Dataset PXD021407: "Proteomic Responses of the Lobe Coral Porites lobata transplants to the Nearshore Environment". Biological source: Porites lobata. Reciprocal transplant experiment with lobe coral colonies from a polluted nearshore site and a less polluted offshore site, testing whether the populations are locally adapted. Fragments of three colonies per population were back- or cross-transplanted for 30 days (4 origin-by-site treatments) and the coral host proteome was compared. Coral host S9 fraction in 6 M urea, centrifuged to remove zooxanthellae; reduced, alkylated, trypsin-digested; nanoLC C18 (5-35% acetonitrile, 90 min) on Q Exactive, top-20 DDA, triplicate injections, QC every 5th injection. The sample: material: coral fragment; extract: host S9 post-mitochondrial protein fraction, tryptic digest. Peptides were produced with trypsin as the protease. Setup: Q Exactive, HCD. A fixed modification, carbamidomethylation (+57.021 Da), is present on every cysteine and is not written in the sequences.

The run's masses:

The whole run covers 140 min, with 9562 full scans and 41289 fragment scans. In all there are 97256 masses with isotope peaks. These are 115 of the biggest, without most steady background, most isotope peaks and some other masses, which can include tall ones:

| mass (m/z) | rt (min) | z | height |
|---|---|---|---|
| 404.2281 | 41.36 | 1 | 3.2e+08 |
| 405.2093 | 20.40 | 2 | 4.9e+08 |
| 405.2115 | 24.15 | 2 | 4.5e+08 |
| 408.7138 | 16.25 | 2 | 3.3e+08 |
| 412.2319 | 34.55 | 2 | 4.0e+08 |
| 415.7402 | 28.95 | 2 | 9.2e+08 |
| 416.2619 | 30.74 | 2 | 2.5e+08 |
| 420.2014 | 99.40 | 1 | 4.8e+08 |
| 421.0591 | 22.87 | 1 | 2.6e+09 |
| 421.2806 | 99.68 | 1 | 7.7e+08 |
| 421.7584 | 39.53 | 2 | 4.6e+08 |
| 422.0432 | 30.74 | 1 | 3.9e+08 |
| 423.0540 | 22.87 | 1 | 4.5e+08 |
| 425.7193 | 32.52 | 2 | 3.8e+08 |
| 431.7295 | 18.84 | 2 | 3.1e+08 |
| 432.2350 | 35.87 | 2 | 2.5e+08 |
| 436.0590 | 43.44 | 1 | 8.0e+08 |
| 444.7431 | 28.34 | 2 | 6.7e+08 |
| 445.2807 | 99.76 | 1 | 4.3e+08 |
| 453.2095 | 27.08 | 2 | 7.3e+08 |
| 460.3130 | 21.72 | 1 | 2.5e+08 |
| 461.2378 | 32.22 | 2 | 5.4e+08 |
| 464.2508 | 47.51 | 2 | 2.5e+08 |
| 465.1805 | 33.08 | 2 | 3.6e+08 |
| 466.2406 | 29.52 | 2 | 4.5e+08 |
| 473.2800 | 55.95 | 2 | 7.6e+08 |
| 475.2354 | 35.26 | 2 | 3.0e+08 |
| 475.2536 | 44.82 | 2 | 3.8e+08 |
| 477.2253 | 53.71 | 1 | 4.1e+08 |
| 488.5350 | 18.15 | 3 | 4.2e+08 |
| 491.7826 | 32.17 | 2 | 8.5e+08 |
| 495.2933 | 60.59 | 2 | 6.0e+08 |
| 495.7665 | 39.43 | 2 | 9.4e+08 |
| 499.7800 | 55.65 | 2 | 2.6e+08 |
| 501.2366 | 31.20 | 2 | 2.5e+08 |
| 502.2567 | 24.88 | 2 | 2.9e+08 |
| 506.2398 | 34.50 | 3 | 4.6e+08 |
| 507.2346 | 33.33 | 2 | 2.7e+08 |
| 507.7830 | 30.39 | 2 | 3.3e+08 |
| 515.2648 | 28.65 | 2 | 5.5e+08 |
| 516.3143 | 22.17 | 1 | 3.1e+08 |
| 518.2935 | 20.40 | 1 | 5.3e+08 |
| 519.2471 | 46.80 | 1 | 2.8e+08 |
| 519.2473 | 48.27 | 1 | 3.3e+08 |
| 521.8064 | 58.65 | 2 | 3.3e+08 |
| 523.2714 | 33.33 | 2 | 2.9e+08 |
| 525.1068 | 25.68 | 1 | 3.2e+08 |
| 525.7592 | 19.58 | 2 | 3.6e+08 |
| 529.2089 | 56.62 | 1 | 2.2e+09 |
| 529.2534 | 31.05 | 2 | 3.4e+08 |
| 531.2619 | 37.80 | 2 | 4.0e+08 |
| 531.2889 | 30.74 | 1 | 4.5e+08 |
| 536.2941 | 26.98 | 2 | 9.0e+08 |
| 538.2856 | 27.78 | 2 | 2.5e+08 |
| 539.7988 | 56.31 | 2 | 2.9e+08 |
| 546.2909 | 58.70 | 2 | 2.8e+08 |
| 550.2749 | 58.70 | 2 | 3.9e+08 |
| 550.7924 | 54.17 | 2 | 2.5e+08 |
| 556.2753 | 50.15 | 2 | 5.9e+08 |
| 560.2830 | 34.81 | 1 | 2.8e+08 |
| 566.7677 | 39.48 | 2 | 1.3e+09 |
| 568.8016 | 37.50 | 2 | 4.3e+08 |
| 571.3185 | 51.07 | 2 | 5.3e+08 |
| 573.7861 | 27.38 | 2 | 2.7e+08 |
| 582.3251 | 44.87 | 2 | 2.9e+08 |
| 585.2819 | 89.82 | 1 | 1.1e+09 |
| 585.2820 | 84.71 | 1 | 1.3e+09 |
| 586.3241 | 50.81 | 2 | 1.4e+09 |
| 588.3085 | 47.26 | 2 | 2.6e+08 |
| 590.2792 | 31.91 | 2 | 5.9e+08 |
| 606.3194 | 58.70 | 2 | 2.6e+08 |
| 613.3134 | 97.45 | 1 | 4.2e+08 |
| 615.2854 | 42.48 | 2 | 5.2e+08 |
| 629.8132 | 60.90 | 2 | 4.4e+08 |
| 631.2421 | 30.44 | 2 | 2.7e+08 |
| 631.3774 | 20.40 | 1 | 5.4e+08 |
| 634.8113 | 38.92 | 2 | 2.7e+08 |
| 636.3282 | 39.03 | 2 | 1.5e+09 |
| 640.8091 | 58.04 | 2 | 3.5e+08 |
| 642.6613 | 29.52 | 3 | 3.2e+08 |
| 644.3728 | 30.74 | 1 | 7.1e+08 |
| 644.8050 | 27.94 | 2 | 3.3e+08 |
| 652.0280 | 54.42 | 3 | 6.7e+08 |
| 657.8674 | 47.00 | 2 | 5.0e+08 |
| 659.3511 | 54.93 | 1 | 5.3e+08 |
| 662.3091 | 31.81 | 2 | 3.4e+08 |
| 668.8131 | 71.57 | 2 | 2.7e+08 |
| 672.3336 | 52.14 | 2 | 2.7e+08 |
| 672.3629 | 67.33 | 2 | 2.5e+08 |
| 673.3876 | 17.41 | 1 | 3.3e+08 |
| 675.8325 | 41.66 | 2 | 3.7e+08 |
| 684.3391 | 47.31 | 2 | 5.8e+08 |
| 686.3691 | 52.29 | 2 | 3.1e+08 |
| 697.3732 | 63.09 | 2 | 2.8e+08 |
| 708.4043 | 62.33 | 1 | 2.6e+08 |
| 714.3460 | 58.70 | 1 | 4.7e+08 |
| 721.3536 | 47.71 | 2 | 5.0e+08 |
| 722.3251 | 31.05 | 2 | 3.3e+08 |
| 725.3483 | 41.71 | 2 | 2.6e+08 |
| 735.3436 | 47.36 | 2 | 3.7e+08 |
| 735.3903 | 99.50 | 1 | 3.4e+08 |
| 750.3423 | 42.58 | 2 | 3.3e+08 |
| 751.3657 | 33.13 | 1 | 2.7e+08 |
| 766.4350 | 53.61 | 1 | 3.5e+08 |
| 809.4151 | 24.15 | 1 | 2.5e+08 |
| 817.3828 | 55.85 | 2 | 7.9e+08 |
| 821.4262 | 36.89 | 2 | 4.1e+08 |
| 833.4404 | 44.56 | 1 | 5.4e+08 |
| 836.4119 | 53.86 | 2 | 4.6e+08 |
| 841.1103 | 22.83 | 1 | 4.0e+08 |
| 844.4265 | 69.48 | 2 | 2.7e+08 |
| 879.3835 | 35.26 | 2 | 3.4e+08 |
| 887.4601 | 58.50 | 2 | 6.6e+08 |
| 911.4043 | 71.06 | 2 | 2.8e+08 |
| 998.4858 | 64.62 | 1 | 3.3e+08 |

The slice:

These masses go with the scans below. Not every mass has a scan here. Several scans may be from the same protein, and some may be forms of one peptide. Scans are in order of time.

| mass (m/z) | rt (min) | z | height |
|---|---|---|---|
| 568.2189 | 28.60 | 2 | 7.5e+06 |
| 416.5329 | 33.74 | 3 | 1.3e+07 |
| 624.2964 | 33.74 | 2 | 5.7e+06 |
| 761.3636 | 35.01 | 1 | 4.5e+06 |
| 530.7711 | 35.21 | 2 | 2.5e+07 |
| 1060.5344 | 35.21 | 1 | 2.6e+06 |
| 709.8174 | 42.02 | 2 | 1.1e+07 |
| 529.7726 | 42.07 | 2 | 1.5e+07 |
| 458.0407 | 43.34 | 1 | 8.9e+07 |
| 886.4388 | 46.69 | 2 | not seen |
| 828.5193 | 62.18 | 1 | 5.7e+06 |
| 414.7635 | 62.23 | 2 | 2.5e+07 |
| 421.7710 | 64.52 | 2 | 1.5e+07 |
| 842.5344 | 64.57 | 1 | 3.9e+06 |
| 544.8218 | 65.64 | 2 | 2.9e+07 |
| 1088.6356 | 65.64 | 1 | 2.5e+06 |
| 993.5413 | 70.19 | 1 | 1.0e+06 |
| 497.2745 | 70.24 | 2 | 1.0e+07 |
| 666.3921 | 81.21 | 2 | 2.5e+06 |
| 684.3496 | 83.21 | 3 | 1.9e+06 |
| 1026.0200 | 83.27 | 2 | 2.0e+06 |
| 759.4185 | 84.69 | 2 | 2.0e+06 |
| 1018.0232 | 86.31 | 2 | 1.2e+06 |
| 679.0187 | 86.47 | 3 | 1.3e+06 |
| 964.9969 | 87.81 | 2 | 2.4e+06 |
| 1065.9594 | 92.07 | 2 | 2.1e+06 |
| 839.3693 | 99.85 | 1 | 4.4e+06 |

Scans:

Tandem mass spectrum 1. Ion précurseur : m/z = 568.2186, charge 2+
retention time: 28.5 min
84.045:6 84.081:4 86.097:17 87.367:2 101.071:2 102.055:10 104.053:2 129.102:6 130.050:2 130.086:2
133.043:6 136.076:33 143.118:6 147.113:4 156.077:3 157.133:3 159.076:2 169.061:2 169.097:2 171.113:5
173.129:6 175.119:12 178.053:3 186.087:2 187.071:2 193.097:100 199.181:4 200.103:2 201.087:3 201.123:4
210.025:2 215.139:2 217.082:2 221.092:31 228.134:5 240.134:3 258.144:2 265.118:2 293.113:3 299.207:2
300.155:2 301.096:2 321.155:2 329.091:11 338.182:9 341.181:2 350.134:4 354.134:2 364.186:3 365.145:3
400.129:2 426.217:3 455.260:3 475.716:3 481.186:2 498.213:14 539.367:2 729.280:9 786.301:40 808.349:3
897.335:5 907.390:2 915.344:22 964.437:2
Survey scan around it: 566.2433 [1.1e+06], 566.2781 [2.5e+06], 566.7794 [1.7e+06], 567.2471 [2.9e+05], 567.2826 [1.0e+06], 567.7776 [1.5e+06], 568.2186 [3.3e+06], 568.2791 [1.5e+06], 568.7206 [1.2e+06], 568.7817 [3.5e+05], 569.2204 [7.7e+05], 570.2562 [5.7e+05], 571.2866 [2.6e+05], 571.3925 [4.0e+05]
Assigned peaks:
- a2, 193.097
- y6, 786.301
- immonium Y, 136.076
- b2, 221.092
- y7, 915.344
- y3, 498.213
- y1, 175.119
- immonium E, 102.055
- y2, 338.182
- y5, 729.280
- immonium C(cam), 133.043
- immonium E-H2O, 84.045
- y7-H2O, 897.335
- b3, 350.134
- int(YE), 293.113
- y5++, 365.145
- int(EG-H2O), 169.061
- int(EG), 187.071
- int(YE-CO), 265.118
- int(EG-CO), 159.076
- y3-NH3, 481.186
- y2-NH3, 321.155
Top hit: GYEGCACYR (90%)
Protein: Uncharacterized protein (PLOB_00047237, A0ABN8PV23)

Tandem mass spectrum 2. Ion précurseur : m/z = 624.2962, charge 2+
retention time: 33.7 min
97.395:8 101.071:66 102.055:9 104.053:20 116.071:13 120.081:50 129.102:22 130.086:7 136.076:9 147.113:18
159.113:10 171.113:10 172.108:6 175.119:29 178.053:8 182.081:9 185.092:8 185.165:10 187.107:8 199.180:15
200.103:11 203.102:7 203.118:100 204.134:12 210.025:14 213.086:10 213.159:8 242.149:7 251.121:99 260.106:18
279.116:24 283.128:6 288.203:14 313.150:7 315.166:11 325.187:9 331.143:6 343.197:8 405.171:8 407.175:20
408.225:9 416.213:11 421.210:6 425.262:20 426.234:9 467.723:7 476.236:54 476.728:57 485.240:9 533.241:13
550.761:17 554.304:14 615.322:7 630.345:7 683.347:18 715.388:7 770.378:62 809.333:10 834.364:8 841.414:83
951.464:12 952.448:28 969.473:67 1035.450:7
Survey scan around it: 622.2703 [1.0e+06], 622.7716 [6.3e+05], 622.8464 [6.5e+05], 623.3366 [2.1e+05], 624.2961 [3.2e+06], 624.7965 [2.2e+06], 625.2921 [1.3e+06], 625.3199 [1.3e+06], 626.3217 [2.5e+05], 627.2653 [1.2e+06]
Assigned peaks:
- a2, 251.121
- y7, 841.414
- y8, 969.473
- immonium Q, 101.071
- y6, 770.378
- y8-NH3++, 476.728
- y8-H2O++, 476.236
- immonium F, 120.081
- y1, 175.119
- y8-NH3, 952.448
- b2, 279.116
- b3, 407.175
- immonium M, 104.053
- y3, 425.262
- int(MQ), 260.106
- y5, 683.347
- y9++, 550.761
- y2, 288.203
- y4, 554.304
- y8-H2O, 951.464
- int(QA), 200.103
- immonium E, 102.055
- y8++, 485.240
- y7++, 421.210
- int(QA-CO), 172.108
- int(MQA), 331.143
Top hit: FMQASEEHLR (99%)
Protein: Nucleoside diphosphate kinase (PLOB_00046541, A0ABN8PPQ7)

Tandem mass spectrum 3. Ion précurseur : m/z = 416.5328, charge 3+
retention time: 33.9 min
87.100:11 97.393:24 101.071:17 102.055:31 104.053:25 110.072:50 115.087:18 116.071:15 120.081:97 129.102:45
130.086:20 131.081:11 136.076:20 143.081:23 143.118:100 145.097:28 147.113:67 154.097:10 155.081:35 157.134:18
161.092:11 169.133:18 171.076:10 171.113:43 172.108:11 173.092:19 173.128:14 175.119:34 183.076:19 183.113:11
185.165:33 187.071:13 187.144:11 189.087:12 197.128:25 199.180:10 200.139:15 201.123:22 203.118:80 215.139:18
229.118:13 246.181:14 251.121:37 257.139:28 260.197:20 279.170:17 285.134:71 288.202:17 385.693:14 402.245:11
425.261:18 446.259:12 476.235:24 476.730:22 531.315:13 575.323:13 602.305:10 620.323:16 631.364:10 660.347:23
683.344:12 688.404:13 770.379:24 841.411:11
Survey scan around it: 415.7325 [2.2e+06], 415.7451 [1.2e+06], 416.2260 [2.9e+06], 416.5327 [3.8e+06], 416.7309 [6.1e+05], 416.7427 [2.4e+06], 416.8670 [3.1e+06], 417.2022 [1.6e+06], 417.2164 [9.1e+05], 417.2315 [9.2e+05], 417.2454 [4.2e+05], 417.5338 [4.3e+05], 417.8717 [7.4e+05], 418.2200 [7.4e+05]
Same neutral mass as scan 2, at another charge and at about the same time. Recurring here: that scan's y1, y2, y3, y5, y6 and y7.
Assigned peaks:
- immonium F, 120.081
- immonium H, 110.072
- a2, 251.121
- y1, 175.119
- immonium E, 102.055
- immonium M, 104.053
- y8-H2O++, 476.235
- y6, 770.379
- y8-NH3++, 476.730
- y3, 425.261
- immonium Q, 101.071
- y2, 288.202
- y6++, 385.693
- y5, 683.344
- y7, 841.411
Top hit: FMQASEEHLR (99%)
Protein: Nucleoside diphosphate kinase (PLOB_00046541, A0ABN8PPQ7)

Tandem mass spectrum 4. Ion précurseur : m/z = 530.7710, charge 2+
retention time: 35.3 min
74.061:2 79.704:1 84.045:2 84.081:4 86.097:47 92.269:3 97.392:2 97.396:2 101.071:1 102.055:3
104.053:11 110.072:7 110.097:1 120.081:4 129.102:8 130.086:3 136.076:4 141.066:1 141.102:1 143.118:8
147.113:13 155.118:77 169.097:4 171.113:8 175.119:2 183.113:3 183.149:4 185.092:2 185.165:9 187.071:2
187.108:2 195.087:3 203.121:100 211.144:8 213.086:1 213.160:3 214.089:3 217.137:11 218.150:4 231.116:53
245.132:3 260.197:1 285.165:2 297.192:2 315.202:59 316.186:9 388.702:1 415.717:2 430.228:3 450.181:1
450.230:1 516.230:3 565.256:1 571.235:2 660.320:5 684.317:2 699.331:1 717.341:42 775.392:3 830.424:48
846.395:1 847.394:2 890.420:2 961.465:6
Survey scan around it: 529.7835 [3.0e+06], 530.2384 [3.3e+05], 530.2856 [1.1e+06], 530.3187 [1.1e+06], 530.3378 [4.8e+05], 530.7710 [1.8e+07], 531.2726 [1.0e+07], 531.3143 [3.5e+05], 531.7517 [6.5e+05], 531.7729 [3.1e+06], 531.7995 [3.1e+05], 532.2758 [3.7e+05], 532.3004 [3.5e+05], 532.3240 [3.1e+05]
Assigned peaks:
- a2, 203.121
- y3, 315.202
- b2, 231.116
- y8, 830.424
- immonium L/I, 86.097
- y7, 717.341
- y1, 147.113
- immonium M, 104.053
- int(ML-CO), 217.137
- int(LG), 171.113
- y1-H2O, 129.102
- int(LG-CO), 143.118
- y9, 961.465
- y6, 660.320
- immonium K-NH3, 84.081
- y2, 218.150
- int(PA), 169.097
- y1-NH3, 130.086
- int(ML), 245.132
- y4, 430.228
- immonium E, 102.055
- immonium E-H2O, 84.045
- immonium T, 74.061
- y3-H2O, 297.192
- int(DP-CO), 185.092
- int(GE), 187.071
- y8++, 415.717
- int(PA-CO), 141.102
- y7-H2O, 699.331
- int(DP), 213.086
Top hit: VMLGETDPAK (99%)
Protein: Nucleoside diphosphate kinase (PLOB_00046541, A0ABN8PPQ7)

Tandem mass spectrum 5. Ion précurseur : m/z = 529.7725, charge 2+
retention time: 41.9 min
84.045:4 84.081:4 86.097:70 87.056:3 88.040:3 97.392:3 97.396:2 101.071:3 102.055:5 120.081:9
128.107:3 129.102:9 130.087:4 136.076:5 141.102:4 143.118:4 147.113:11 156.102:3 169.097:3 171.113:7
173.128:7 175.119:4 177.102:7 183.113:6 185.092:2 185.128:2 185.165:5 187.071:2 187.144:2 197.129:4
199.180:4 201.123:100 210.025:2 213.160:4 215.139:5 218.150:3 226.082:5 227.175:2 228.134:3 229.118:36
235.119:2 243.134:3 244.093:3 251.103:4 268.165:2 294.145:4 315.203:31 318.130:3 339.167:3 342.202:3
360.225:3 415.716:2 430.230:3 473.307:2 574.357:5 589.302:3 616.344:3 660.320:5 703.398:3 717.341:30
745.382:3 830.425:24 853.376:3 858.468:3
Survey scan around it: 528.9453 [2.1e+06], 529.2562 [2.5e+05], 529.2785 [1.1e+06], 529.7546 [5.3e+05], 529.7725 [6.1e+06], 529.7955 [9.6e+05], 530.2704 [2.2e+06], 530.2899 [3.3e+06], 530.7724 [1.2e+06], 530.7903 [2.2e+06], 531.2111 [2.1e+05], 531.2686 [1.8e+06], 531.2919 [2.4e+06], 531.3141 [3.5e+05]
Assigned peaks:
- a2, 201.123
- immonium L/I, 86.097
- b2, 229.118
- y3, 315.203
- y7, 717.341
- y8, 830.425
- y1, 147.113
- y1-H2O, 129.102
- int(LG), 171.113
- immonium E, 102.055
- y6, 660.320
- int(PA-CO), 141.102
- int(LG-CO), 143.118
- immonium K-NH3, 84.081
- immonium E-H2O, 84.045
- y1-NH3, 130.087
- int(IL-CO), 199.180
- y4, 430.230
- y2, 218.150
- int(PA), 169.097
- b3, 342.202
- a1, 88.040
- int(IL), 227.175
- int(GE), 187.071
- y8++, 415.716
Top hit: DILGETDPAK (99%)
Protein: Nucleoside diphosphate kinase (PLOB_00046541, A0ABN8PPQ7)

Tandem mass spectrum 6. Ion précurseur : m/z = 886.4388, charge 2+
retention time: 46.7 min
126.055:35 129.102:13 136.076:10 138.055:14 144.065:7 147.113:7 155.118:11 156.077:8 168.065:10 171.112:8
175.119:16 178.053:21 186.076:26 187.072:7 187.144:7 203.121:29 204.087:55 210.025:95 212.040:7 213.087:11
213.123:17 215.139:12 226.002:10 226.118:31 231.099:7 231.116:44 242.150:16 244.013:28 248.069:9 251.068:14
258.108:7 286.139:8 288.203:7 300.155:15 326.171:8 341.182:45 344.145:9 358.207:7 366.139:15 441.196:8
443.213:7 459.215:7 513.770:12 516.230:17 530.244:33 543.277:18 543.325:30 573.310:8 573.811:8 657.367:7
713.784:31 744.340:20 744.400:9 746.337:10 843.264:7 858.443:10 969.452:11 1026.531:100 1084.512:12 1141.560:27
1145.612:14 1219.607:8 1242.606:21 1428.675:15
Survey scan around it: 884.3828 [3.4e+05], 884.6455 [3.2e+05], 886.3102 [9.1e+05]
Assigned peaks:
- y10, 1026.531
- b2, 231.116
- y5, 543.325
- a2, 203.121
- y11, 1141.560
- y12, 1242.606
- y1, 175.119
- y14, 1428.675
- int(LGE), 300.155
- y10++, 513.770
- y8, 858.443
- b7, 746.337
- y7, 744.400
- y6, 657.367
- y2, 288.203
Top hit: VMLGETDPANSNPGTIR (99%)
Protein: a variant or close relative of Nucleoside diphosphate kinase (PLOB_00046541, A0ABN8PPQ7)

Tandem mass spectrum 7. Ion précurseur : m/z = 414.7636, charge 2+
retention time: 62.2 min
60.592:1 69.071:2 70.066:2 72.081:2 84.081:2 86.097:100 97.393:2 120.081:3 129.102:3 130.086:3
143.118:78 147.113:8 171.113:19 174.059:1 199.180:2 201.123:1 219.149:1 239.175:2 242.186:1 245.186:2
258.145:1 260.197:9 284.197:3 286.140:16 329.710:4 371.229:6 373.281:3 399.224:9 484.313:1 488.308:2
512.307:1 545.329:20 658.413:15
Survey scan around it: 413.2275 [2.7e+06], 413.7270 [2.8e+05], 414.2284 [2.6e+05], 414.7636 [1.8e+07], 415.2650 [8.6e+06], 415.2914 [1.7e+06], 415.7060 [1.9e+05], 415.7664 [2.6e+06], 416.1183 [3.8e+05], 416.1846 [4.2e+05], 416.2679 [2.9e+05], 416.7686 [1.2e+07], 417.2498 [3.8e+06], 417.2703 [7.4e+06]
Assigned peaks:
- immonium L/I, 86.097
- a2, 143.118
- y5, 545.329
- b2, 171.113
- int(IGD), 286.140
- y6, 658.413
- int(LIGD), 399.224
- y2, 260.197
- y1, 147.113
- y6++, 329.710
- b3, 284.197
- y1-H2O, 129.102
- y3, 373.281
- y1-NH3, 130.086
- immonium K-NH3, 84.081
- y4, 488.308
- y2-H2O, 242.186
Top hit: GLIGDIIK (90%)
Protein: Nucleoside diphosphate kinase (PLOB_00046541, A0ABN8PPQ7)

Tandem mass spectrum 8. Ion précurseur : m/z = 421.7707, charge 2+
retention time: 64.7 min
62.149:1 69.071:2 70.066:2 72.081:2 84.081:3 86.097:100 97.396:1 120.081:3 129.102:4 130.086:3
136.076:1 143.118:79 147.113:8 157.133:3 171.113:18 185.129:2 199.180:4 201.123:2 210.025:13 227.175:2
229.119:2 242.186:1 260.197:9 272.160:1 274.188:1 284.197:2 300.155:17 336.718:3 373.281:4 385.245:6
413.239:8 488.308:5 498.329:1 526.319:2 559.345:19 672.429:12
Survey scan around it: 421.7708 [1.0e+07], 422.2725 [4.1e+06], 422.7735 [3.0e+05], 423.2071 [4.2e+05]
Assigned peaks:
- immonium L/I, 86.097
- a2, 143.118
- y5, 559.345
- b2, 171.113
- int(IAD), 300.155
- y6, 672.429
- y2, 260.197
- int(LIAD), 413.239
- y1, 147.113
- y4, 488.308
- int(LI-CO), 199.180
- y1-H2O, 129.102
- y3, 373.281
- y6++, 336.718
- int(IA-CO), 157.133
- y1-NH3, 130.086
- immonium K-NH3, 84.081
- int(LI), 227.175
- int(DI-CO), 201.123
- int(IA), 185.129
- b3, 284.197
- int(DI), 229.119
- y2-H2O, 242.186
Top hit: GLIADIIK (95%)
Protein: Nucleoside diphosphate kinase (PLOB_00046541, A0ABN8PPQ7)

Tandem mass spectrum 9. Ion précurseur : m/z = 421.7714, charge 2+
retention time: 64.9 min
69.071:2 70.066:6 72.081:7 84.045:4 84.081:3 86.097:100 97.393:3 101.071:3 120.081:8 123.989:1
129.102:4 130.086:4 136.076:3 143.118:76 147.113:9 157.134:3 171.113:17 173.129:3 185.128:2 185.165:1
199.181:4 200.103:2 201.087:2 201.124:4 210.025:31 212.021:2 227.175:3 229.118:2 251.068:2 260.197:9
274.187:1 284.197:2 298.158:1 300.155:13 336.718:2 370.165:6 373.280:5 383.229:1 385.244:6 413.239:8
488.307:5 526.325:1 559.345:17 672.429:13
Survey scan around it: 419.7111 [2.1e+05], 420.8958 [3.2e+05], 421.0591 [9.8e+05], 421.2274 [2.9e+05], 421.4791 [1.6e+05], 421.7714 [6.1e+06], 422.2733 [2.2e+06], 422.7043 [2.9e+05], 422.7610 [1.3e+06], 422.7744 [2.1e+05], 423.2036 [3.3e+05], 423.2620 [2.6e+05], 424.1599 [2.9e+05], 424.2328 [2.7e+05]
The same precursor as scan 8 and at about the same time. Recurring here: that scan's b3, y1, y2, y3, y4, y5, y6 and y6++.
Assigned peaks:
- immonium L/I, 86.097
- a2, 143.118
- b2, 171.113
- y5, 559.345
- int(IAD), 300.155
- y6, 672.429
- y2, 260.197
- y1, 147.113
- int(LIAD), 413.239
- y4, 488.307
- y3, 373.280
- int(LI-CO), 199.181
- int(DI-CO), 201.124
- y1-NH3, 130.086
- y1-H2O, 129.102
- int(LI), 227.175
- int(IA-CO), 157.134
- immonium K-NH3, 84.081
- y6++, 336.718
- int(IA), 185.128
- b3, 284.197
- int(DI), 229.118
Top hit: GLIADIIK (90%)
Protein: Nucleoside diphosphate kinase (PLOB_00046541, A0ABN8PPQ7)

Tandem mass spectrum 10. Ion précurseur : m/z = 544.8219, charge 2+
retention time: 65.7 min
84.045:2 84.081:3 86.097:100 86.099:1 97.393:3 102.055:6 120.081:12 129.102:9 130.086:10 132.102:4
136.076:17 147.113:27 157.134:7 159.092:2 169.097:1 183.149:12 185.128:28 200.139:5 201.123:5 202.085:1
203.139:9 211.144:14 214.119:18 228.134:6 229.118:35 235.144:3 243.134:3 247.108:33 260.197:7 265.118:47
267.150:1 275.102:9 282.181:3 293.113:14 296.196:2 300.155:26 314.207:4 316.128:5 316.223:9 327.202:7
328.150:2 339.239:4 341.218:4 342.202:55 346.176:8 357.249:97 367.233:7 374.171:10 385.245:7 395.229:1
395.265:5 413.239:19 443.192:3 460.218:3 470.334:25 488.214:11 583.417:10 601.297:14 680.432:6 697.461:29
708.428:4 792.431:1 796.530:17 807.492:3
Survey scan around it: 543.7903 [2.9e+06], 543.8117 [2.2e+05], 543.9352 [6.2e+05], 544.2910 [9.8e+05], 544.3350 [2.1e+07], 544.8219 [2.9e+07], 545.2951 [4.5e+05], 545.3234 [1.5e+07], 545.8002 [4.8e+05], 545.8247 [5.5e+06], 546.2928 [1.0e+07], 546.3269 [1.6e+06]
Assigned peaks:
- immonium L/I, 86.097
- y3, 357.249
- a2, 265.118
- y6, 697.461
- y1, 147.113
- y4, 470.334
- int(VN), 214.119
- immonium Y, 136.076
- y7, 796.530
- b2, 293.113
- b5-H2O, 601.297
- int(LP), 211.144
- int(LP-CO), 183.149
- b4-H2O, 488.214
- b3-H2O, 374.171
- y5, 583.417
- y1-NH3, 130.086
- y1-H2O, 129.102
- b2-H2O, 275.102
- int(VNL), 327.202
- y2, 260.197
- y6-NH3, 680.432
- int(NL), 228.134
- a1, 102.055
- int(NL-CO), 200.139
- y3-H2O, 339.239
- int(NLL), 341.218
- immonium K-NH3, 84.081
- immonium E-H2O, 84.045
Top hit: EYVNLLPLK (99%)
Protein: Uncharacterized protein (PLOB_00047237, A0ABN8PV23)

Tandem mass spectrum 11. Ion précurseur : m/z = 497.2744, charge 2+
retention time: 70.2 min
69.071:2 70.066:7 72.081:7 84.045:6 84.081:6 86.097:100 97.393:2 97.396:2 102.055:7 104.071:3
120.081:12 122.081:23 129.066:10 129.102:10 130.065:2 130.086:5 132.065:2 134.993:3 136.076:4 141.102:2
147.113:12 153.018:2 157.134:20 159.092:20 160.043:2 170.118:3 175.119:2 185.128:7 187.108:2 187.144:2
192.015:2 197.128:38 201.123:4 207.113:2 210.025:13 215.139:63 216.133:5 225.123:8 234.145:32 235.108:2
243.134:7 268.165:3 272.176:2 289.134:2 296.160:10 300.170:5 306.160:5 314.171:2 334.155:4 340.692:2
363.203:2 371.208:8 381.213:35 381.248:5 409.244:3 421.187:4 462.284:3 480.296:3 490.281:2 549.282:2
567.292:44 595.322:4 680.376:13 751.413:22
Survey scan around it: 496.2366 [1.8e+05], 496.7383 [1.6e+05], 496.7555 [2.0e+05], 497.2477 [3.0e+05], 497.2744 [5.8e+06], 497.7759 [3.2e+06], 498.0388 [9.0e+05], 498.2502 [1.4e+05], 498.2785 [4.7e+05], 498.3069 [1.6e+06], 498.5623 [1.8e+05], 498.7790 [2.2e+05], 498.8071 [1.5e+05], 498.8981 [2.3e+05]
Assigned peaks:
- immonium L/I, 86.097
- a2, 215.139
- y4, 567.292
- y3, 381.213
- y2, 234.145
- y6, 751.413
- immonium W, 159.092
- int(IA-CO), 157.134
- y5, 680.376
- immonium F, 120.081
- y1, 147.113
- y1-H2O, 129.102
- b3-H2O, 296.160
- b2-H2O, 225.123
- int(ALW), 371.208
- int(IA), 185.128
- b2, 243.134
- a1, 102.055
- immonium E-H2O, 84.045
- immonium K-NH3, 84.081
- int(WF-CO), 306.160
- y1-NH3, 130.086
- y2-H2O, 216.133
- int(LW), 300.170
- int(WF), 334.155
- b5-H2O, 595.322
- int(WFS), 421.187
- b4-H2O, 409.244
- y5++, 340.692
- y3-H2O, 363.203
- int(LW-CO), 272.176
- b3, 314.171
- int(FS), 235.108
- y4-H2O, 549.282
- int(FS-CO), 207.113
Top hit: EIALWFSK (99%)
Protein: Nucleoside diphosphate kinase (PLOB_00046541, A0ABN8PPQ7)

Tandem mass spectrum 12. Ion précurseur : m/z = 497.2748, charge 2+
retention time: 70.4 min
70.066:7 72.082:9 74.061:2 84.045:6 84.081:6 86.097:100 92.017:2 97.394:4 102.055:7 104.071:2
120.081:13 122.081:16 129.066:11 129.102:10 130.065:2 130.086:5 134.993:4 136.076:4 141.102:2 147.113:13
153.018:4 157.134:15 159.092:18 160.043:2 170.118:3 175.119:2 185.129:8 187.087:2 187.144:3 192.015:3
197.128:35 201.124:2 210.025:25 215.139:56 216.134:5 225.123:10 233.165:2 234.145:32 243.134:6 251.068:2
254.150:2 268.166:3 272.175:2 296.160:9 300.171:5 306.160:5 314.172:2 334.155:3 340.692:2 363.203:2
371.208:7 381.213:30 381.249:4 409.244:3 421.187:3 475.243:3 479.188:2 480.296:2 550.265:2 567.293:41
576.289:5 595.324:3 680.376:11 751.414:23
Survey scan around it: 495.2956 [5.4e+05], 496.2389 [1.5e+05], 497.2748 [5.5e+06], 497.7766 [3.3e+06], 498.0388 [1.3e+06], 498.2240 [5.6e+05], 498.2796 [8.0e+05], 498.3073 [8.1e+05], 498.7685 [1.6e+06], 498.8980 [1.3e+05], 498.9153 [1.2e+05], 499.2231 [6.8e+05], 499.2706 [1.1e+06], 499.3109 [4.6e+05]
Same precursor as scan 11 and at about the same time. Shared peaks include that scan's b3, y1, y2, y3, y4, y5, y5++ and y6.
Assigned peaks:
- immonium L/I, 86.097
- a2, 215.139
- y4, 567.293
- y2, 234.145
- y3, 381.213
- y6, 751.414
- immonium W, 159.092
- int(IA-CO), 157.134
- immonium F, 120.081
- y1, 147.113
- y5, 680.376
- b2-H2O, 225.123
- y1-H2O, 129.102
- b3-H2O, 296.160
- int(IA), 185.129
- int(ALW), 371.208
- a1, 102.055
- b2, 243.134
- immonium K-NH3, 84.081
- immonium E-H2O, 84.045
- y2-H2O, 216.134
- int(LW), 300.171
- y1-NH3, 130.086
- int(WF-CO), 306.160
- int(WF), 334.155
- b4-H2O, 409.244
- b5-H2O, 595.324
- int(WFS), 421.187
- int(LW-CO), 272.175
- y3-H2O, 363.203
- y5++, 340.692
- b3, 314.172
- y4-NH3, 550.265
Top hit: EIALWFSK (99%)
Protein: Nucleoside diphosphate kinase (PLOB_00046541, A0ABN8PPQ7)

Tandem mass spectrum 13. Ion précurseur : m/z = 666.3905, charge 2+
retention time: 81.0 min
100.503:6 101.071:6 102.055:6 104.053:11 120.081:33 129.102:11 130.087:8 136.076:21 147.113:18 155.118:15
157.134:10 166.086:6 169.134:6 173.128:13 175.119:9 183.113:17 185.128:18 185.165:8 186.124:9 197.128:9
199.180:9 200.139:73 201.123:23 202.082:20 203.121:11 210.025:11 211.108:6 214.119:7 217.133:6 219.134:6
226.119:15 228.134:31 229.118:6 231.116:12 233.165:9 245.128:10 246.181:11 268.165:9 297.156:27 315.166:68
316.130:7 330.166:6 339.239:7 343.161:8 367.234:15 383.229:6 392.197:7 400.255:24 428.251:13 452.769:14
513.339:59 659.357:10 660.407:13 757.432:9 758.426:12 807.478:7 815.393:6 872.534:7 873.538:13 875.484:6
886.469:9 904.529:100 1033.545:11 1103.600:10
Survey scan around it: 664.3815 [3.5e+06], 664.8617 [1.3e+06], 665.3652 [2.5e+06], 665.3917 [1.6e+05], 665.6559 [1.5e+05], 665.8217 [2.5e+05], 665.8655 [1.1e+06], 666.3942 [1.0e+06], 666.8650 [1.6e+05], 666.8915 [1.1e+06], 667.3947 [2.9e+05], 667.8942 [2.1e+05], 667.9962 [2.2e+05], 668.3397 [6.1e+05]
Assigned peaks:
- y8, 904.529
- int(NL-CO), 200.139
- b3, 315.166
- y5, 513.339
- immonium F, 120.081
- int(NL), 228.134
- b3-H2O, 297.156
- a4, 400.255
- b2, 201.123
- int(SN), 202.082
- y1, 147.113
- b2-H2O, 183.113
- int(PGLV), 367.234
- y8++, 452.769
- y6, 660.407
- a2, 173.128
- b4, 428.251
- y1-H2O, 129.102
- y2, 246.181
- int(PF), 245.128
- int(PFFPGL), 659.357
- int(PGL), 268.165
- y1-NH3, 130.087
- int(PFF), 392.197
- y7, 807.478
- int(PF-CO), 217.133
Top hit: LSNLPFFPGLVK (99%)
Protein: Nucleoside diphosphate kinase (PLOB_00046541, A0ABN8PPQ7)

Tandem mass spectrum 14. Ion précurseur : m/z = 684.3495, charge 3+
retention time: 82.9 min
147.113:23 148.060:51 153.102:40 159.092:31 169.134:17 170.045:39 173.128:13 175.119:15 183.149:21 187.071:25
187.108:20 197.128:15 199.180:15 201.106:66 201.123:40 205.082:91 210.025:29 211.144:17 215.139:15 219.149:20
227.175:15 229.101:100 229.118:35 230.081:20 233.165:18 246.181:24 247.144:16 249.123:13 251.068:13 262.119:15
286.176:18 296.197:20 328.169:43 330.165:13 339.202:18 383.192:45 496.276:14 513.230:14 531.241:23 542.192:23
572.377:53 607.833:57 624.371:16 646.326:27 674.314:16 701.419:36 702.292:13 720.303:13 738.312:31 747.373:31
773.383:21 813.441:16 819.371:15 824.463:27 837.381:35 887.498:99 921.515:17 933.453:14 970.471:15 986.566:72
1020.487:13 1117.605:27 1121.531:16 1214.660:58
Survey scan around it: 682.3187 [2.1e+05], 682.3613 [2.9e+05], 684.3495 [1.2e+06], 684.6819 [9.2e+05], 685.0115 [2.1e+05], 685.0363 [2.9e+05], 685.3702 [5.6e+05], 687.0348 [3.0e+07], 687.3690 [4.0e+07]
Assigned peaks:
- y8, 887.498
- y9, 986.566
- y11, 1214.660
- y11++, 607.833
- y6, 572.377
- int(VPM), 328.169
- y7, 701.419
- b8, 837.381
- immonium W, 159.092
- b7, 738.312
- y10, 1117.605
- y2, 246.181
- b5, 542.192
- y1, 147.113
- b8-CH4SO, 773.383
- int(PVV), 296.197
- b7-CH4SO, 674.314
- b8-H2O, 819.371
- b7-H2O, 720.303
- y3++, 173.128
Top hit: YM(+15.99)SSGPVVPMVWEGLGVVK (99%)
Protein: Nucleoside diphosphate kinase (PLOB_00046541, A0ABN8PPQ7)

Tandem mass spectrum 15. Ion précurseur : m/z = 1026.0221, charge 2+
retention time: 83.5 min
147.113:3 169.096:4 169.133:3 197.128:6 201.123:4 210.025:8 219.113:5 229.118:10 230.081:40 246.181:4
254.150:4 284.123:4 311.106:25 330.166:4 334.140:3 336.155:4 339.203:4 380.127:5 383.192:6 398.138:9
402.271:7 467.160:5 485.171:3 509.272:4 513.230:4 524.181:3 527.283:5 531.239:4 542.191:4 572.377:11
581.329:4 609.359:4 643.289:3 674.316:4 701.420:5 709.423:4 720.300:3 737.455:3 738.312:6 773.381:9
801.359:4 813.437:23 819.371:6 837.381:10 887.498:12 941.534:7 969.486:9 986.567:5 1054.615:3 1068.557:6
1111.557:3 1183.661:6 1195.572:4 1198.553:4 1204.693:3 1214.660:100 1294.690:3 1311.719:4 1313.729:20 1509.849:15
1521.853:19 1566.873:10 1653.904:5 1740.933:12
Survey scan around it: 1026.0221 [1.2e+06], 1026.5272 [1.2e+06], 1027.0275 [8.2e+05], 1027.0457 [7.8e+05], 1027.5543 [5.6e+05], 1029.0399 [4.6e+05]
The same neutral mass as scan 14, in a different charge state. The peaks in common include scan 14's b8, y1, y2, y6, y7, y8, y9 and y11.
Assigned peaks:
- y11, 1214.660
- b2, 311.106
- y12, 1313.729
- y14, 1509.849
- y8, 887.498
- y17, 1740.933
- y6, 572.377
- y15, 1566.873
- b8, 837.381
- b8-CH4SO, 773.381
- b3, 398.138
- y4, 402.271
- b7, 738.312
- b8-H2O, 819.371
- int(PV), 197.128
- y7, 701.420
- y16, 1653.904
- b4-H2O, 467.160
- y9, 986.567
- b3-H2O, 380.127
- b7-CH4SO, 674.316
- y2, 246.181
- int(GPV), 254.150
- b5, 542.191
- b7-H2O, 720.300
- int(PV-CO), 169.133
- b5-H2O, 524.181
- y1, 147.113
- b3-CH4SO, 334.140
- b4, 485.171
- int(PMVWE), 643.289
Top hit: YM(+15.99)SSGPVVPMVWEGLGVVK (99%)
Protein: Nucleoside diphosphate kinase (PLOB_00046541, A0ABN8PPQ7)

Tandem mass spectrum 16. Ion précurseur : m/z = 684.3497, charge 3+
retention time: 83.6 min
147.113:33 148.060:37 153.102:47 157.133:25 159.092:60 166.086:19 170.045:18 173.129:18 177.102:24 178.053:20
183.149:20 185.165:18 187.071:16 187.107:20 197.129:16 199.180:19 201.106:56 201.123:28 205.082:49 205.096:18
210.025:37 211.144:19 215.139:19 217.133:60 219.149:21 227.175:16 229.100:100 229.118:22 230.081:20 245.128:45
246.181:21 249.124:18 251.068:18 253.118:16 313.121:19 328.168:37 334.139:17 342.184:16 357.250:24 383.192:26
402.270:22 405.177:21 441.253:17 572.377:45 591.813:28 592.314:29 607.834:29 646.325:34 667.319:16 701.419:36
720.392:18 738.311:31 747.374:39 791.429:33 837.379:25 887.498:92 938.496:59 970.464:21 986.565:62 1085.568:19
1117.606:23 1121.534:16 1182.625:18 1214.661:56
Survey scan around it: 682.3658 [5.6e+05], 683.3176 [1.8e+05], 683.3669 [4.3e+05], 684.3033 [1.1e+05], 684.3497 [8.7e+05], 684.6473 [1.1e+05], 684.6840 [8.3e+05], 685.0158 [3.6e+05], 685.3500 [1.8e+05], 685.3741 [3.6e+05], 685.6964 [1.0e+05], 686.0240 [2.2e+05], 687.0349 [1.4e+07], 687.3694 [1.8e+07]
Same precursor as scan 14. The peaks in common include scan 14's y3++, y6, y7, y8, y9, y10, y11 and y11++.
Assigned peaks:
- y8, 887.498
- y9, 986.565
- immonium W, 159.092
- y11, 1214.661
- y6, 572.377
- int(VPM), 328.168
- y7, 701.419
- y1, 147.113
- b7, 738.311
- y11++, 607.834
- b8, 837.379
- y10, 1117.606
- y4, 402.270
- y2, 246.181
- y3++, 173.129
- b3-CH4SO, 334.139
Top hit: YM(+15.99)SSGPVVPMVWEGLGVVK (99%)
Protein: Nucleoside diphosphate kinase (PLOB_00046541, A0ABN8PPQ7)

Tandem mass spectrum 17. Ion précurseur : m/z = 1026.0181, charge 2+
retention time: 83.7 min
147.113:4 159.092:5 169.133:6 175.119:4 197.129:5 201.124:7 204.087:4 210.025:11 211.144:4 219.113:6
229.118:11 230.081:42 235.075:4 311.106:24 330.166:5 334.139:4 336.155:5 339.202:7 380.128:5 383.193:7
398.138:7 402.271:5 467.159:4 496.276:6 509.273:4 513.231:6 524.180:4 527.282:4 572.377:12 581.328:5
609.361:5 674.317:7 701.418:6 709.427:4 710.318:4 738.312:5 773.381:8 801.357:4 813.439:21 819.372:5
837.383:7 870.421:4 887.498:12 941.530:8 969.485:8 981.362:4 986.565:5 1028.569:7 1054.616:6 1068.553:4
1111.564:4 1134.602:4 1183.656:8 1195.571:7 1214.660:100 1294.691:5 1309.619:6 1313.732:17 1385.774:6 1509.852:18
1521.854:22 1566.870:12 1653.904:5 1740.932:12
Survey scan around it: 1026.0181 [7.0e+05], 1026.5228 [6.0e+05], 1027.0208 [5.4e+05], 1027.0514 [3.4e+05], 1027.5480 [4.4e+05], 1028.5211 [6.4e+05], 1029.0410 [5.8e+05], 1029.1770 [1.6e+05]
The same neutral mass as scan 14, at another charge. Recurring here: that scan's b7, b8, y1, y6, y7, y8, y9 and y11.
Assigned peaks:
- y11, 1214.660
- b2, 311.106
- y14, 1509.852
- y12, 1313.732
- y8, 887.498
- y17, 1740.932
- y6, 572.377
- y15, 1566.870
- b8-CH4SO, 773.381
- b8, 837.383
- b3, 398.138
- b7-CH4SO, 674.317
- int(PV-CO), 169.133
- y7, 701.418
- b8-H2O, 819.372
- y4, 402.271
- b7, 738.312
- int(PV), 197.129
- y16, 1653.904
- y9, 986.565
- immonium W, 159.092
- b3-H2O, 380.128
- a7, 710.318
- int(M(+15.99)S), 235.075
- y1, 147.113
- b4-H2O, 467.159
- b3-CH4SO, 334.139
- b5-H2O, 524.180
Top hit: YM(+15.99)SSGPVVPMVWEGLGVVK (99%)
Protein: Nucleoside diphosphate kinase (PLOB_00046541, A0ABN8PPQ7)

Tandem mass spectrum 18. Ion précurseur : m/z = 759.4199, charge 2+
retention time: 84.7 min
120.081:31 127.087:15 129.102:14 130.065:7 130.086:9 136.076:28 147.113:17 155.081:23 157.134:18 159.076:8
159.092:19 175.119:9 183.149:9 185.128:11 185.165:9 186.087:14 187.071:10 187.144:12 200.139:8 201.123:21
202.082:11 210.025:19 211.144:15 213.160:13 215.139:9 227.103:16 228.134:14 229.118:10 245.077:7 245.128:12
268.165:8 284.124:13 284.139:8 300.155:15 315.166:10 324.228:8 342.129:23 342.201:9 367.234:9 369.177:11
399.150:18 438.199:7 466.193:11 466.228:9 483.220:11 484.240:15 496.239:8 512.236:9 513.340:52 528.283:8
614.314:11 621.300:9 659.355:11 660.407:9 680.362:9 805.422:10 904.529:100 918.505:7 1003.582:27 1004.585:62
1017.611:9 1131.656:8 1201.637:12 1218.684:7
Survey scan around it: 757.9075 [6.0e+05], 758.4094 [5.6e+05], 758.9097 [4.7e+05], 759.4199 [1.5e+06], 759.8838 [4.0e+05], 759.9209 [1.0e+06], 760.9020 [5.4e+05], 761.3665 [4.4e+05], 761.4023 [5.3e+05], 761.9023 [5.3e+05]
Relative to scan 13, the neutral mass is about 186.06 Da heavier. Recurring here: scan 13's y1, y5, y6 and y8. Moved by the same mass: that scan's b4 to 614.314 (b6 here).
Assigned peaks:
- y8, 904.529
- y5, 513.340
- immonium F, 120.081
- y1, 147.113
- b3, 300.155
- y1-H2O, 129.102
- b6, 614.314
- int(PFFPGL), 659.355
- b4-H2O, 369.177
- b5-H2O, 483.220
- int(LSN), 315.166
- b2, 187.071
- int(PGLV), 367.234
- y6, 660.407
- y1-NH3, 130.086
- y9, 1017.611
- int(PGL), 268.165
- y10, 1131.656
- a2, 159.076
- y11, 1218.684
Top hit: ADLSNLPFFPGLVK (99%)
Protein: Nucleoside diphosphate kinase (PLOB_00046541, A0ABN8PPQ7)

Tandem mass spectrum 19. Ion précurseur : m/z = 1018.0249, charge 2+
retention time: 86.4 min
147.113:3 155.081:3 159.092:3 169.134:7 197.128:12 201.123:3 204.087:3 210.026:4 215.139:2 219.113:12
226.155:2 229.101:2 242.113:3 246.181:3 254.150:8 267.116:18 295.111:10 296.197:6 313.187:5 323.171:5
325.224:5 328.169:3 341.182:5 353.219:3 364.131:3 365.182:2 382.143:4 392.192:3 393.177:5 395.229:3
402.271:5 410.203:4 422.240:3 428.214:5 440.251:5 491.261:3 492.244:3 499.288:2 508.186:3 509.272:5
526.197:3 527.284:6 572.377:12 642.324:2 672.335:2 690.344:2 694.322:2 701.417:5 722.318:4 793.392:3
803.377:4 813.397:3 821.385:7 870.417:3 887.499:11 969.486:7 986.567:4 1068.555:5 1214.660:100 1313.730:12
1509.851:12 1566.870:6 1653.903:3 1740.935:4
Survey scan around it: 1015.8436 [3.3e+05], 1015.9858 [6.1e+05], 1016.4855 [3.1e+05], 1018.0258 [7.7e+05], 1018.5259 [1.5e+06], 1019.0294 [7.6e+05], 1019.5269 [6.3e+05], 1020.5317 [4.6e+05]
Relative to scan 17, this peptide measures about 15.99 Da lighter. The peaks in common include scan 17's y8, y9, y11, y12, y14, y15, y16 and y17. Moved by the same mass: that scan's b2 to 295.111, b3 to 382.143, b7 to 722.318, b8 to 821.385.
Assigned peaks:
- y11, 1214.660
- a2, 267.116
- y6, 572.377
- y14, 1509.851
- int(PV), 197.128
- y12, 1313.730
- y8, 887.499
- b2, 295.111
- int(GPV), 254.150
- int(PV-CO), 169.134
- b8, 821.385
- int(PVV), 296.197
- y15, 1566.870
- y4, 402.271
- int(SGPV), 341.182
- y7, 701.417
- b8-H2O, 803.377
- y17, 1740.935
- y9, 986.567
- b7, 722.318
- b3, 382.143
- b5, 526.197
- int(GPVV), 353.219
- int(VPM), 328.169
- a8, 793.392
- b3-H2O, 364.131
- y16, 1653.903
- y1, 147.113
- int(GP), 155.081
- b5-H2O, 508.186
- int(SGP), 242.113
- y2, 246.181
- immonium W, 159.092
- a7, 694.322
- int(PM), 229.101
Top hit: YMSSGPVVPMVWEGLGVVK (99%)
Protein: Nucleoside diphosphate kinase (PLOB_00046541, A0ABN8PPQ7)

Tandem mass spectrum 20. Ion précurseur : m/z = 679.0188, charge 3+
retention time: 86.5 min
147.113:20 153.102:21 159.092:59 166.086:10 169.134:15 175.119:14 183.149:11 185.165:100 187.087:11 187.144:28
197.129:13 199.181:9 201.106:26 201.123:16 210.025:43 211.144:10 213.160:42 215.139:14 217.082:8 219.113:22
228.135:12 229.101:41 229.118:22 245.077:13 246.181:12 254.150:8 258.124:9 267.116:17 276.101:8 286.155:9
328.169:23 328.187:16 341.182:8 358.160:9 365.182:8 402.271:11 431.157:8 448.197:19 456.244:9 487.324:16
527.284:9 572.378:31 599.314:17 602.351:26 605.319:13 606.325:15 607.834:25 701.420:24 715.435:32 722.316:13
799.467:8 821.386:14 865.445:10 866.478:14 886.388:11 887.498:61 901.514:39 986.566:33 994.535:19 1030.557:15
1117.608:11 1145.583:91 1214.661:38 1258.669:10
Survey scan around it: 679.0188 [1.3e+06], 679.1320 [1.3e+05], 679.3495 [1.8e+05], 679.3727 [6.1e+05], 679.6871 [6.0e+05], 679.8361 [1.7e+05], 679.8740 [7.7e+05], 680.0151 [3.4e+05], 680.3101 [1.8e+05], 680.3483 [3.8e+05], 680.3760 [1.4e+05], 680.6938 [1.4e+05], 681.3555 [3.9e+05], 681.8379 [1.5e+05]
Same neutral mass as scan 19, at another charge and at about the same time. Shared peaks include scan 19's y1, y2, y4, y6, y7, y8, y9 and y11.
Assigned peaks:
- y8, 887.498
- immonium W, 159.092
- y11, 1214.661
- y9, 986.566
- y6, 572.378
- y11++, 607.834
- y7, 701.420
- int(VPM), 328.169
- y1, 147.113
- y11-NH3++, 599.314
- a2, 267.116
- b8, 821.386
- b7, 722.316
- y2, 246.181
- int(GLG), 228.135
- y4, 402.271
- y10, 1117.608
- int(GPV), 254.150
- int(SGPV), 341.182
Top hit: YMSSGPVVPMVWEGLGVVK (99%)
Protein: Nucleoside diphosphate kinase (PLOB_00046541, A0ABN8PPQ7)
Probable second peptide in the scan: VLDEWLDNLIK, charge 2, m/z 679.37; its peaks: b2 213.160, b3 328.187, y4 487.324, y5 602.351, y6 715.435, y7 901.514, y8 1030.557, y9 1145.583, y10 1258.669

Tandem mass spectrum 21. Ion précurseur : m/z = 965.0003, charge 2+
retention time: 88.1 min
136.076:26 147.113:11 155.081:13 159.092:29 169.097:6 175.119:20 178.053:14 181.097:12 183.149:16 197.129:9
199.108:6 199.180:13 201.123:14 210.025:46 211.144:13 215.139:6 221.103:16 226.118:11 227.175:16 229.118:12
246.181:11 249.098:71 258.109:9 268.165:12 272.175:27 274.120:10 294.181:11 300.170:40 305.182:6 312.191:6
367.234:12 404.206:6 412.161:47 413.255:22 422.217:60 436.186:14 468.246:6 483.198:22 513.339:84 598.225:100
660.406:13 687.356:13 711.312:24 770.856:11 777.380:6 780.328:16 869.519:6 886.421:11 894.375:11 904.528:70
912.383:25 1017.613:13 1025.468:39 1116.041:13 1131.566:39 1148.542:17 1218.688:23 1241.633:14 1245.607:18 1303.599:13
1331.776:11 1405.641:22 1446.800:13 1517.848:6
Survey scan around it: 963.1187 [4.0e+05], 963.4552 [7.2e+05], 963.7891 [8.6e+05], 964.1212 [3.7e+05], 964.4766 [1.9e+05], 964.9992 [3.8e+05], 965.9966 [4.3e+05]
Against scan 18, the neutral mass is about 411.16 Da heavier. Recurring here: scan 18's y1, y5, y6, y8, y9 and y11. Shifted by that mass: scan 18's b2 to 598.225 (b5 here), b3 to 711.312 (b6 here), b6 to 1025.468 (b9 here).
Assigned peaks:
- b5, 598.225
- y5, 513.339
- b2, 249.098
- y8, 904.528
- b3, 412.161
- b9, 1025.468
- immonium Y, 136.076
- b8, 912.383
- b6, 711.312
- y11, 1218.688
- b4, 483.198
- a2, 221.103
- int(LP-CO), 183.149
- b7-H2O, 780.328
- int(LS), 201.123
- int(LP), 211.144
- y9, 1017.613
- int(PG), 155.081
- y6, 660.406
- y13, 1446.800
- int(DL), 229.118
- int(PGLV), 367.234
- int(PGL), 268.165
- y1, 147.113
- b8-H2O, 894.375
- y2, 246.181
- y12, 1331.776
- y14, 1517.848
Top hit: (-17.03)-QHYADLSNLPFFPGLVK (99%)
Protein: Nucleoside diphosphate kinase (PLOB_00046541, A0ABN8PPQ7)

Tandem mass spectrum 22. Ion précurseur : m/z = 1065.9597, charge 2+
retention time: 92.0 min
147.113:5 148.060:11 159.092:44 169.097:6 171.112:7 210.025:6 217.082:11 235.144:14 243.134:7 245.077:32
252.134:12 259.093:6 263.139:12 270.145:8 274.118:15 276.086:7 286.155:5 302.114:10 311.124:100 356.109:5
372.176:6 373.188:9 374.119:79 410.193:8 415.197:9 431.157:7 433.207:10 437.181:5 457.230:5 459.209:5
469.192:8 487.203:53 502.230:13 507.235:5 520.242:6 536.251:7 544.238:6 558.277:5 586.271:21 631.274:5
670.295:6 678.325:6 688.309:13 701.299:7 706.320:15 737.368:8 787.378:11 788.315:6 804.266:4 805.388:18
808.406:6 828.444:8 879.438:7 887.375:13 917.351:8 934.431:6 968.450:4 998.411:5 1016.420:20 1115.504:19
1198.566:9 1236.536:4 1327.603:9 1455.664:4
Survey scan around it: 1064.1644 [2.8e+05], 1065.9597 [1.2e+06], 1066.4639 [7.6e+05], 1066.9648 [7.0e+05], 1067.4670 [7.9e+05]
Assigned peaks:
- y2, 311.124
- b3, 374.119
- b4, 487.203
- immonium W, 159.092
- b2, 245.077
- b5, 586.271
- b8, 1016.420
- y9, 1115.504
- int(SW), 274.118
- int(PATYSW), 706.320
- int(VY-CO), 235.144
- b7, 887.375
- int(VY), 263.139
- int(PAT-H2O), 252.134
- a2, 217.082
- y1, 148.060
- int(PATY), 433.207
- int(DW), 302.114
- int(SWV), 373.188
- int(PAT), 270.145
- y3, 410.193
- b4-H2O, 469.192
- int(YSWV), 536.251
- b6, 701.299
- int(EL), 243.134
- int(DWE), 431.157
- int(PATYS), 520.242
- int(PA), 169.097
- int(EEL), 372.176
- int(EE), 259.093
- int(ELVD), 457.230
- b8-H2O, 998.411
- a4, 459.209
- b3-H2O, 356.109
- int(YSW), 437.181
- int(WV), 286.155
- a5, 558.277
Top hit: DEELVDWEPATYSWVYE (99%)
Protein: Nucleoside diphosphate kinase (PLOB_00046541, A0ABN8PPQ7)

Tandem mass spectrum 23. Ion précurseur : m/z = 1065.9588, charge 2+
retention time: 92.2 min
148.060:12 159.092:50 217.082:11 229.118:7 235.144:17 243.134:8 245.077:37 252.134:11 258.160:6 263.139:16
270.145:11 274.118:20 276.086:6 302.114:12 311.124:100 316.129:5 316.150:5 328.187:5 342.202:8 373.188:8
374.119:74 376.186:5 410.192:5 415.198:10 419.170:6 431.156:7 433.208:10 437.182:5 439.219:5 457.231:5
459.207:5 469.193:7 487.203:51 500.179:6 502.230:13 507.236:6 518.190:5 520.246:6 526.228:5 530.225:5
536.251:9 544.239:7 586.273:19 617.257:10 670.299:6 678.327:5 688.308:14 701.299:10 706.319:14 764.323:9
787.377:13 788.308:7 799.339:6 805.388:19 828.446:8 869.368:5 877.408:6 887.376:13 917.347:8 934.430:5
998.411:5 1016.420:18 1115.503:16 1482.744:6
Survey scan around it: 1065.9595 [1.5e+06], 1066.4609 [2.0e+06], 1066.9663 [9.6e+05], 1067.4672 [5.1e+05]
Same precursor as scan 22 and at about the same time. Shared peaks include scan 22's b5, b6, b7, b8, y1, y2, y3 and y9.
Assigned peaks:
- y2, 311.124
- b3, 374.119
- b4, 487.203
- immonium W, 159.092
- b2, 245.077
- int(SW), 274.118
- b5, 586.273
- b8, 1016.420
- int(VY-CO), 235.144
- int(VY), 263.139
- y9, 1115.503
- int(PATYSW), 706.319
- b7, 887.376
- int(DW), 302.114
- y1, 148.060
- a2, 217.082
- int(PAT), 270.145
- int(PAT-H2O), 252.134
- b6, 701.299
- int(PATY), 433.208
- int(YSWV), 536.251
- int(ELV), 342.202
- int(EL), 243.134
- int(SWV), 373.188
- int(DWE), 431.156
- b4-H2O, 469.193
- int(YSW-H2O), 419.170
- int(LVD), 328.187
- int(YSW), 437.182
- int(ELVD), 457.231
- a4, 459.207
- int(VDWE), 530.225
- b7-H2O, 869.368
- int(WE), 316.129
- b8-H2O, 998.411
- y3, 410.192
Top hit: DEELVDWEPATYSWVYE (99%)
Protein: Nucleoside diphosphate kinase (PLOB_00046541, A0ABN8PPQ7)

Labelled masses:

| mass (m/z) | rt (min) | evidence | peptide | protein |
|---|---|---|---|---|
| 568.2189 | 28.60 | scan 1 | GYEGCACYR | Uncharacterized protein (A0ABN8PV23) |
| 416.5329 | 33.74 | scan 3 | FMQASEEHLR | Nucleoside diphosphate kinase (A0ABN8PPQ7) |
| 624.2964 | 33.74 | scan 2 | FMQASEEHLR | Nucleoside diphosphate kinase (A0ABN8PPQ7) |
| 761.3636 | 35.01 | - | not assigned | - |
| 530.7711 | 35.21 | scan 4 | VMLGETDPAK | Nucleoside diphosphate kinase (A0ABN8PPQ7) |
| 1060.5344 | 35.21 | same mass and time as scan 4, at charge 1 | VMLGETDPAK | Nucleoside diphosphate kinase (A0ABN8PPQ7) |
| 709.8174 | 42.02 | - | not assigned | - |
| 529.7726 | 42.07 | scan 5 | DILGETDPAK | Nucleoside diphosphate kinase (A0ABN8PPQ7) |
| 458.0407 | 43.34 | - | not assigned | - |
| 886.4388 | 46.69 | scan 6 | VMLGETDPANSNPGTIR | a variant or close relative of Nucleoside diphosphate kinase (A0ABN8PPQ7) |
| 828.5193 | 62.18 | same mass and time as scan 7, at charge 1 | GLIGDIIK | Nucleoside diphosphate kinase (A0ABN8PPQ7) |
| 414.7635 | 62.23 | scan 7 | GLIGDIIK | Nucleoside diphosphate kinase (A0ABN8PPQ7) |
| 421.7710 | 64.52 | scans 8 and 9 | GLIADIIK | Nucleoside diphosphate kinase (A0ABN8PPQ7) |
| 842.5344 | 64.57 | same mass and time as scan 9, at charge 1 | GLIADIIK | Nucleoside diphosphate kinase (A0ABN8PPQ7) |
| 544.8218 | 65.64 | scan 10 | EYVNLLPLK | Uncharacterized protein (A0ABN8PV23) |
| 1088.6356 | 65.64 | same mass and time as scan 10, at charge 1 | EYVNLLPLK | Uncharacterized protein (A0ABN8PV23) |
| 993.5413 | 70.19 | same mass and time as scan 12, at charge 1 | EIALWFSK | Nucleoside diphosphate kinase (A0ABN8PPQ7) |
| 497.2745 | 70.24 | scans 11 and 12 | EIALWFSK | Nucleoside diphosphate kinase (A0ABN8PPQ7) |
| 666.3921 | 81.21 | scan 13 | LSNLPFFPGLVK | Nucleoside diphosphate kinase (A0ABN8PPQ7) |
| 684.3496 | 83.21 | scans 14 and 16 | YM(+15.99)SSGPVVPMVWEGLGVVK | Nucleoside diphosphate kinase (A0ABN8PPQ7) |
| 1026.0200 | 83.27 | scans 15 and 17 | YM(+15.99)SSGPVVPMVWEGLGVVK | Nucleoside diphosphate kinase (A0ABN8PPQ7) |
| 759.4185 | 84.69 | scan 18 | ADLSNLPFFPGLVK | Nucleoside diphosphate kinase (A0ABN8PPQ7) |
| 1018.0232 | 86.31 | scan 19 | YMSSGPVVPMVWEGLGVVK | Nucleoside diphosphate kinase (A0ABN8PPQ7) |
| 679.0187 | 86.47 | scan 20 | YMSSGPVVPMVWEGLGVVK | Nucleoside diphosphate kinase (A0ABN8PPQ7) |
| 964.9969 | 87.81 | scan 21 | (-17.03)-QHYADLSNLPFFPGLVK | Nucleoside diphosphate kinase (A0ABN8PPQ7) |
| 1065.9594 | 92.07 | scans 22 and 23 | DEELVDWEPATYSWVYE | Nucleoside diphosphate kinase (A0ABN8PPQ7) |
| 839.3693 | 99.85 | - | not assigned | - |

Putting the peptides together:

- Scans 1 and 10: 2 peptides of Uncharacterized protein (PLOB_00047237, A0ABN8PV23). These scans cover residues 32-40 and 48-56 of its 248 residues.
- Scans 2, 3, 4, 5, 6, 7, 8, 9, 11, 12, 13, 14, 15, 16, 17, 18, 19, 20, 21, 22 and 23: 12 peptides of Nucleoside diphosphate kinase (PLOB_00046541, A0ABN8PPQ7) or of its close relatives.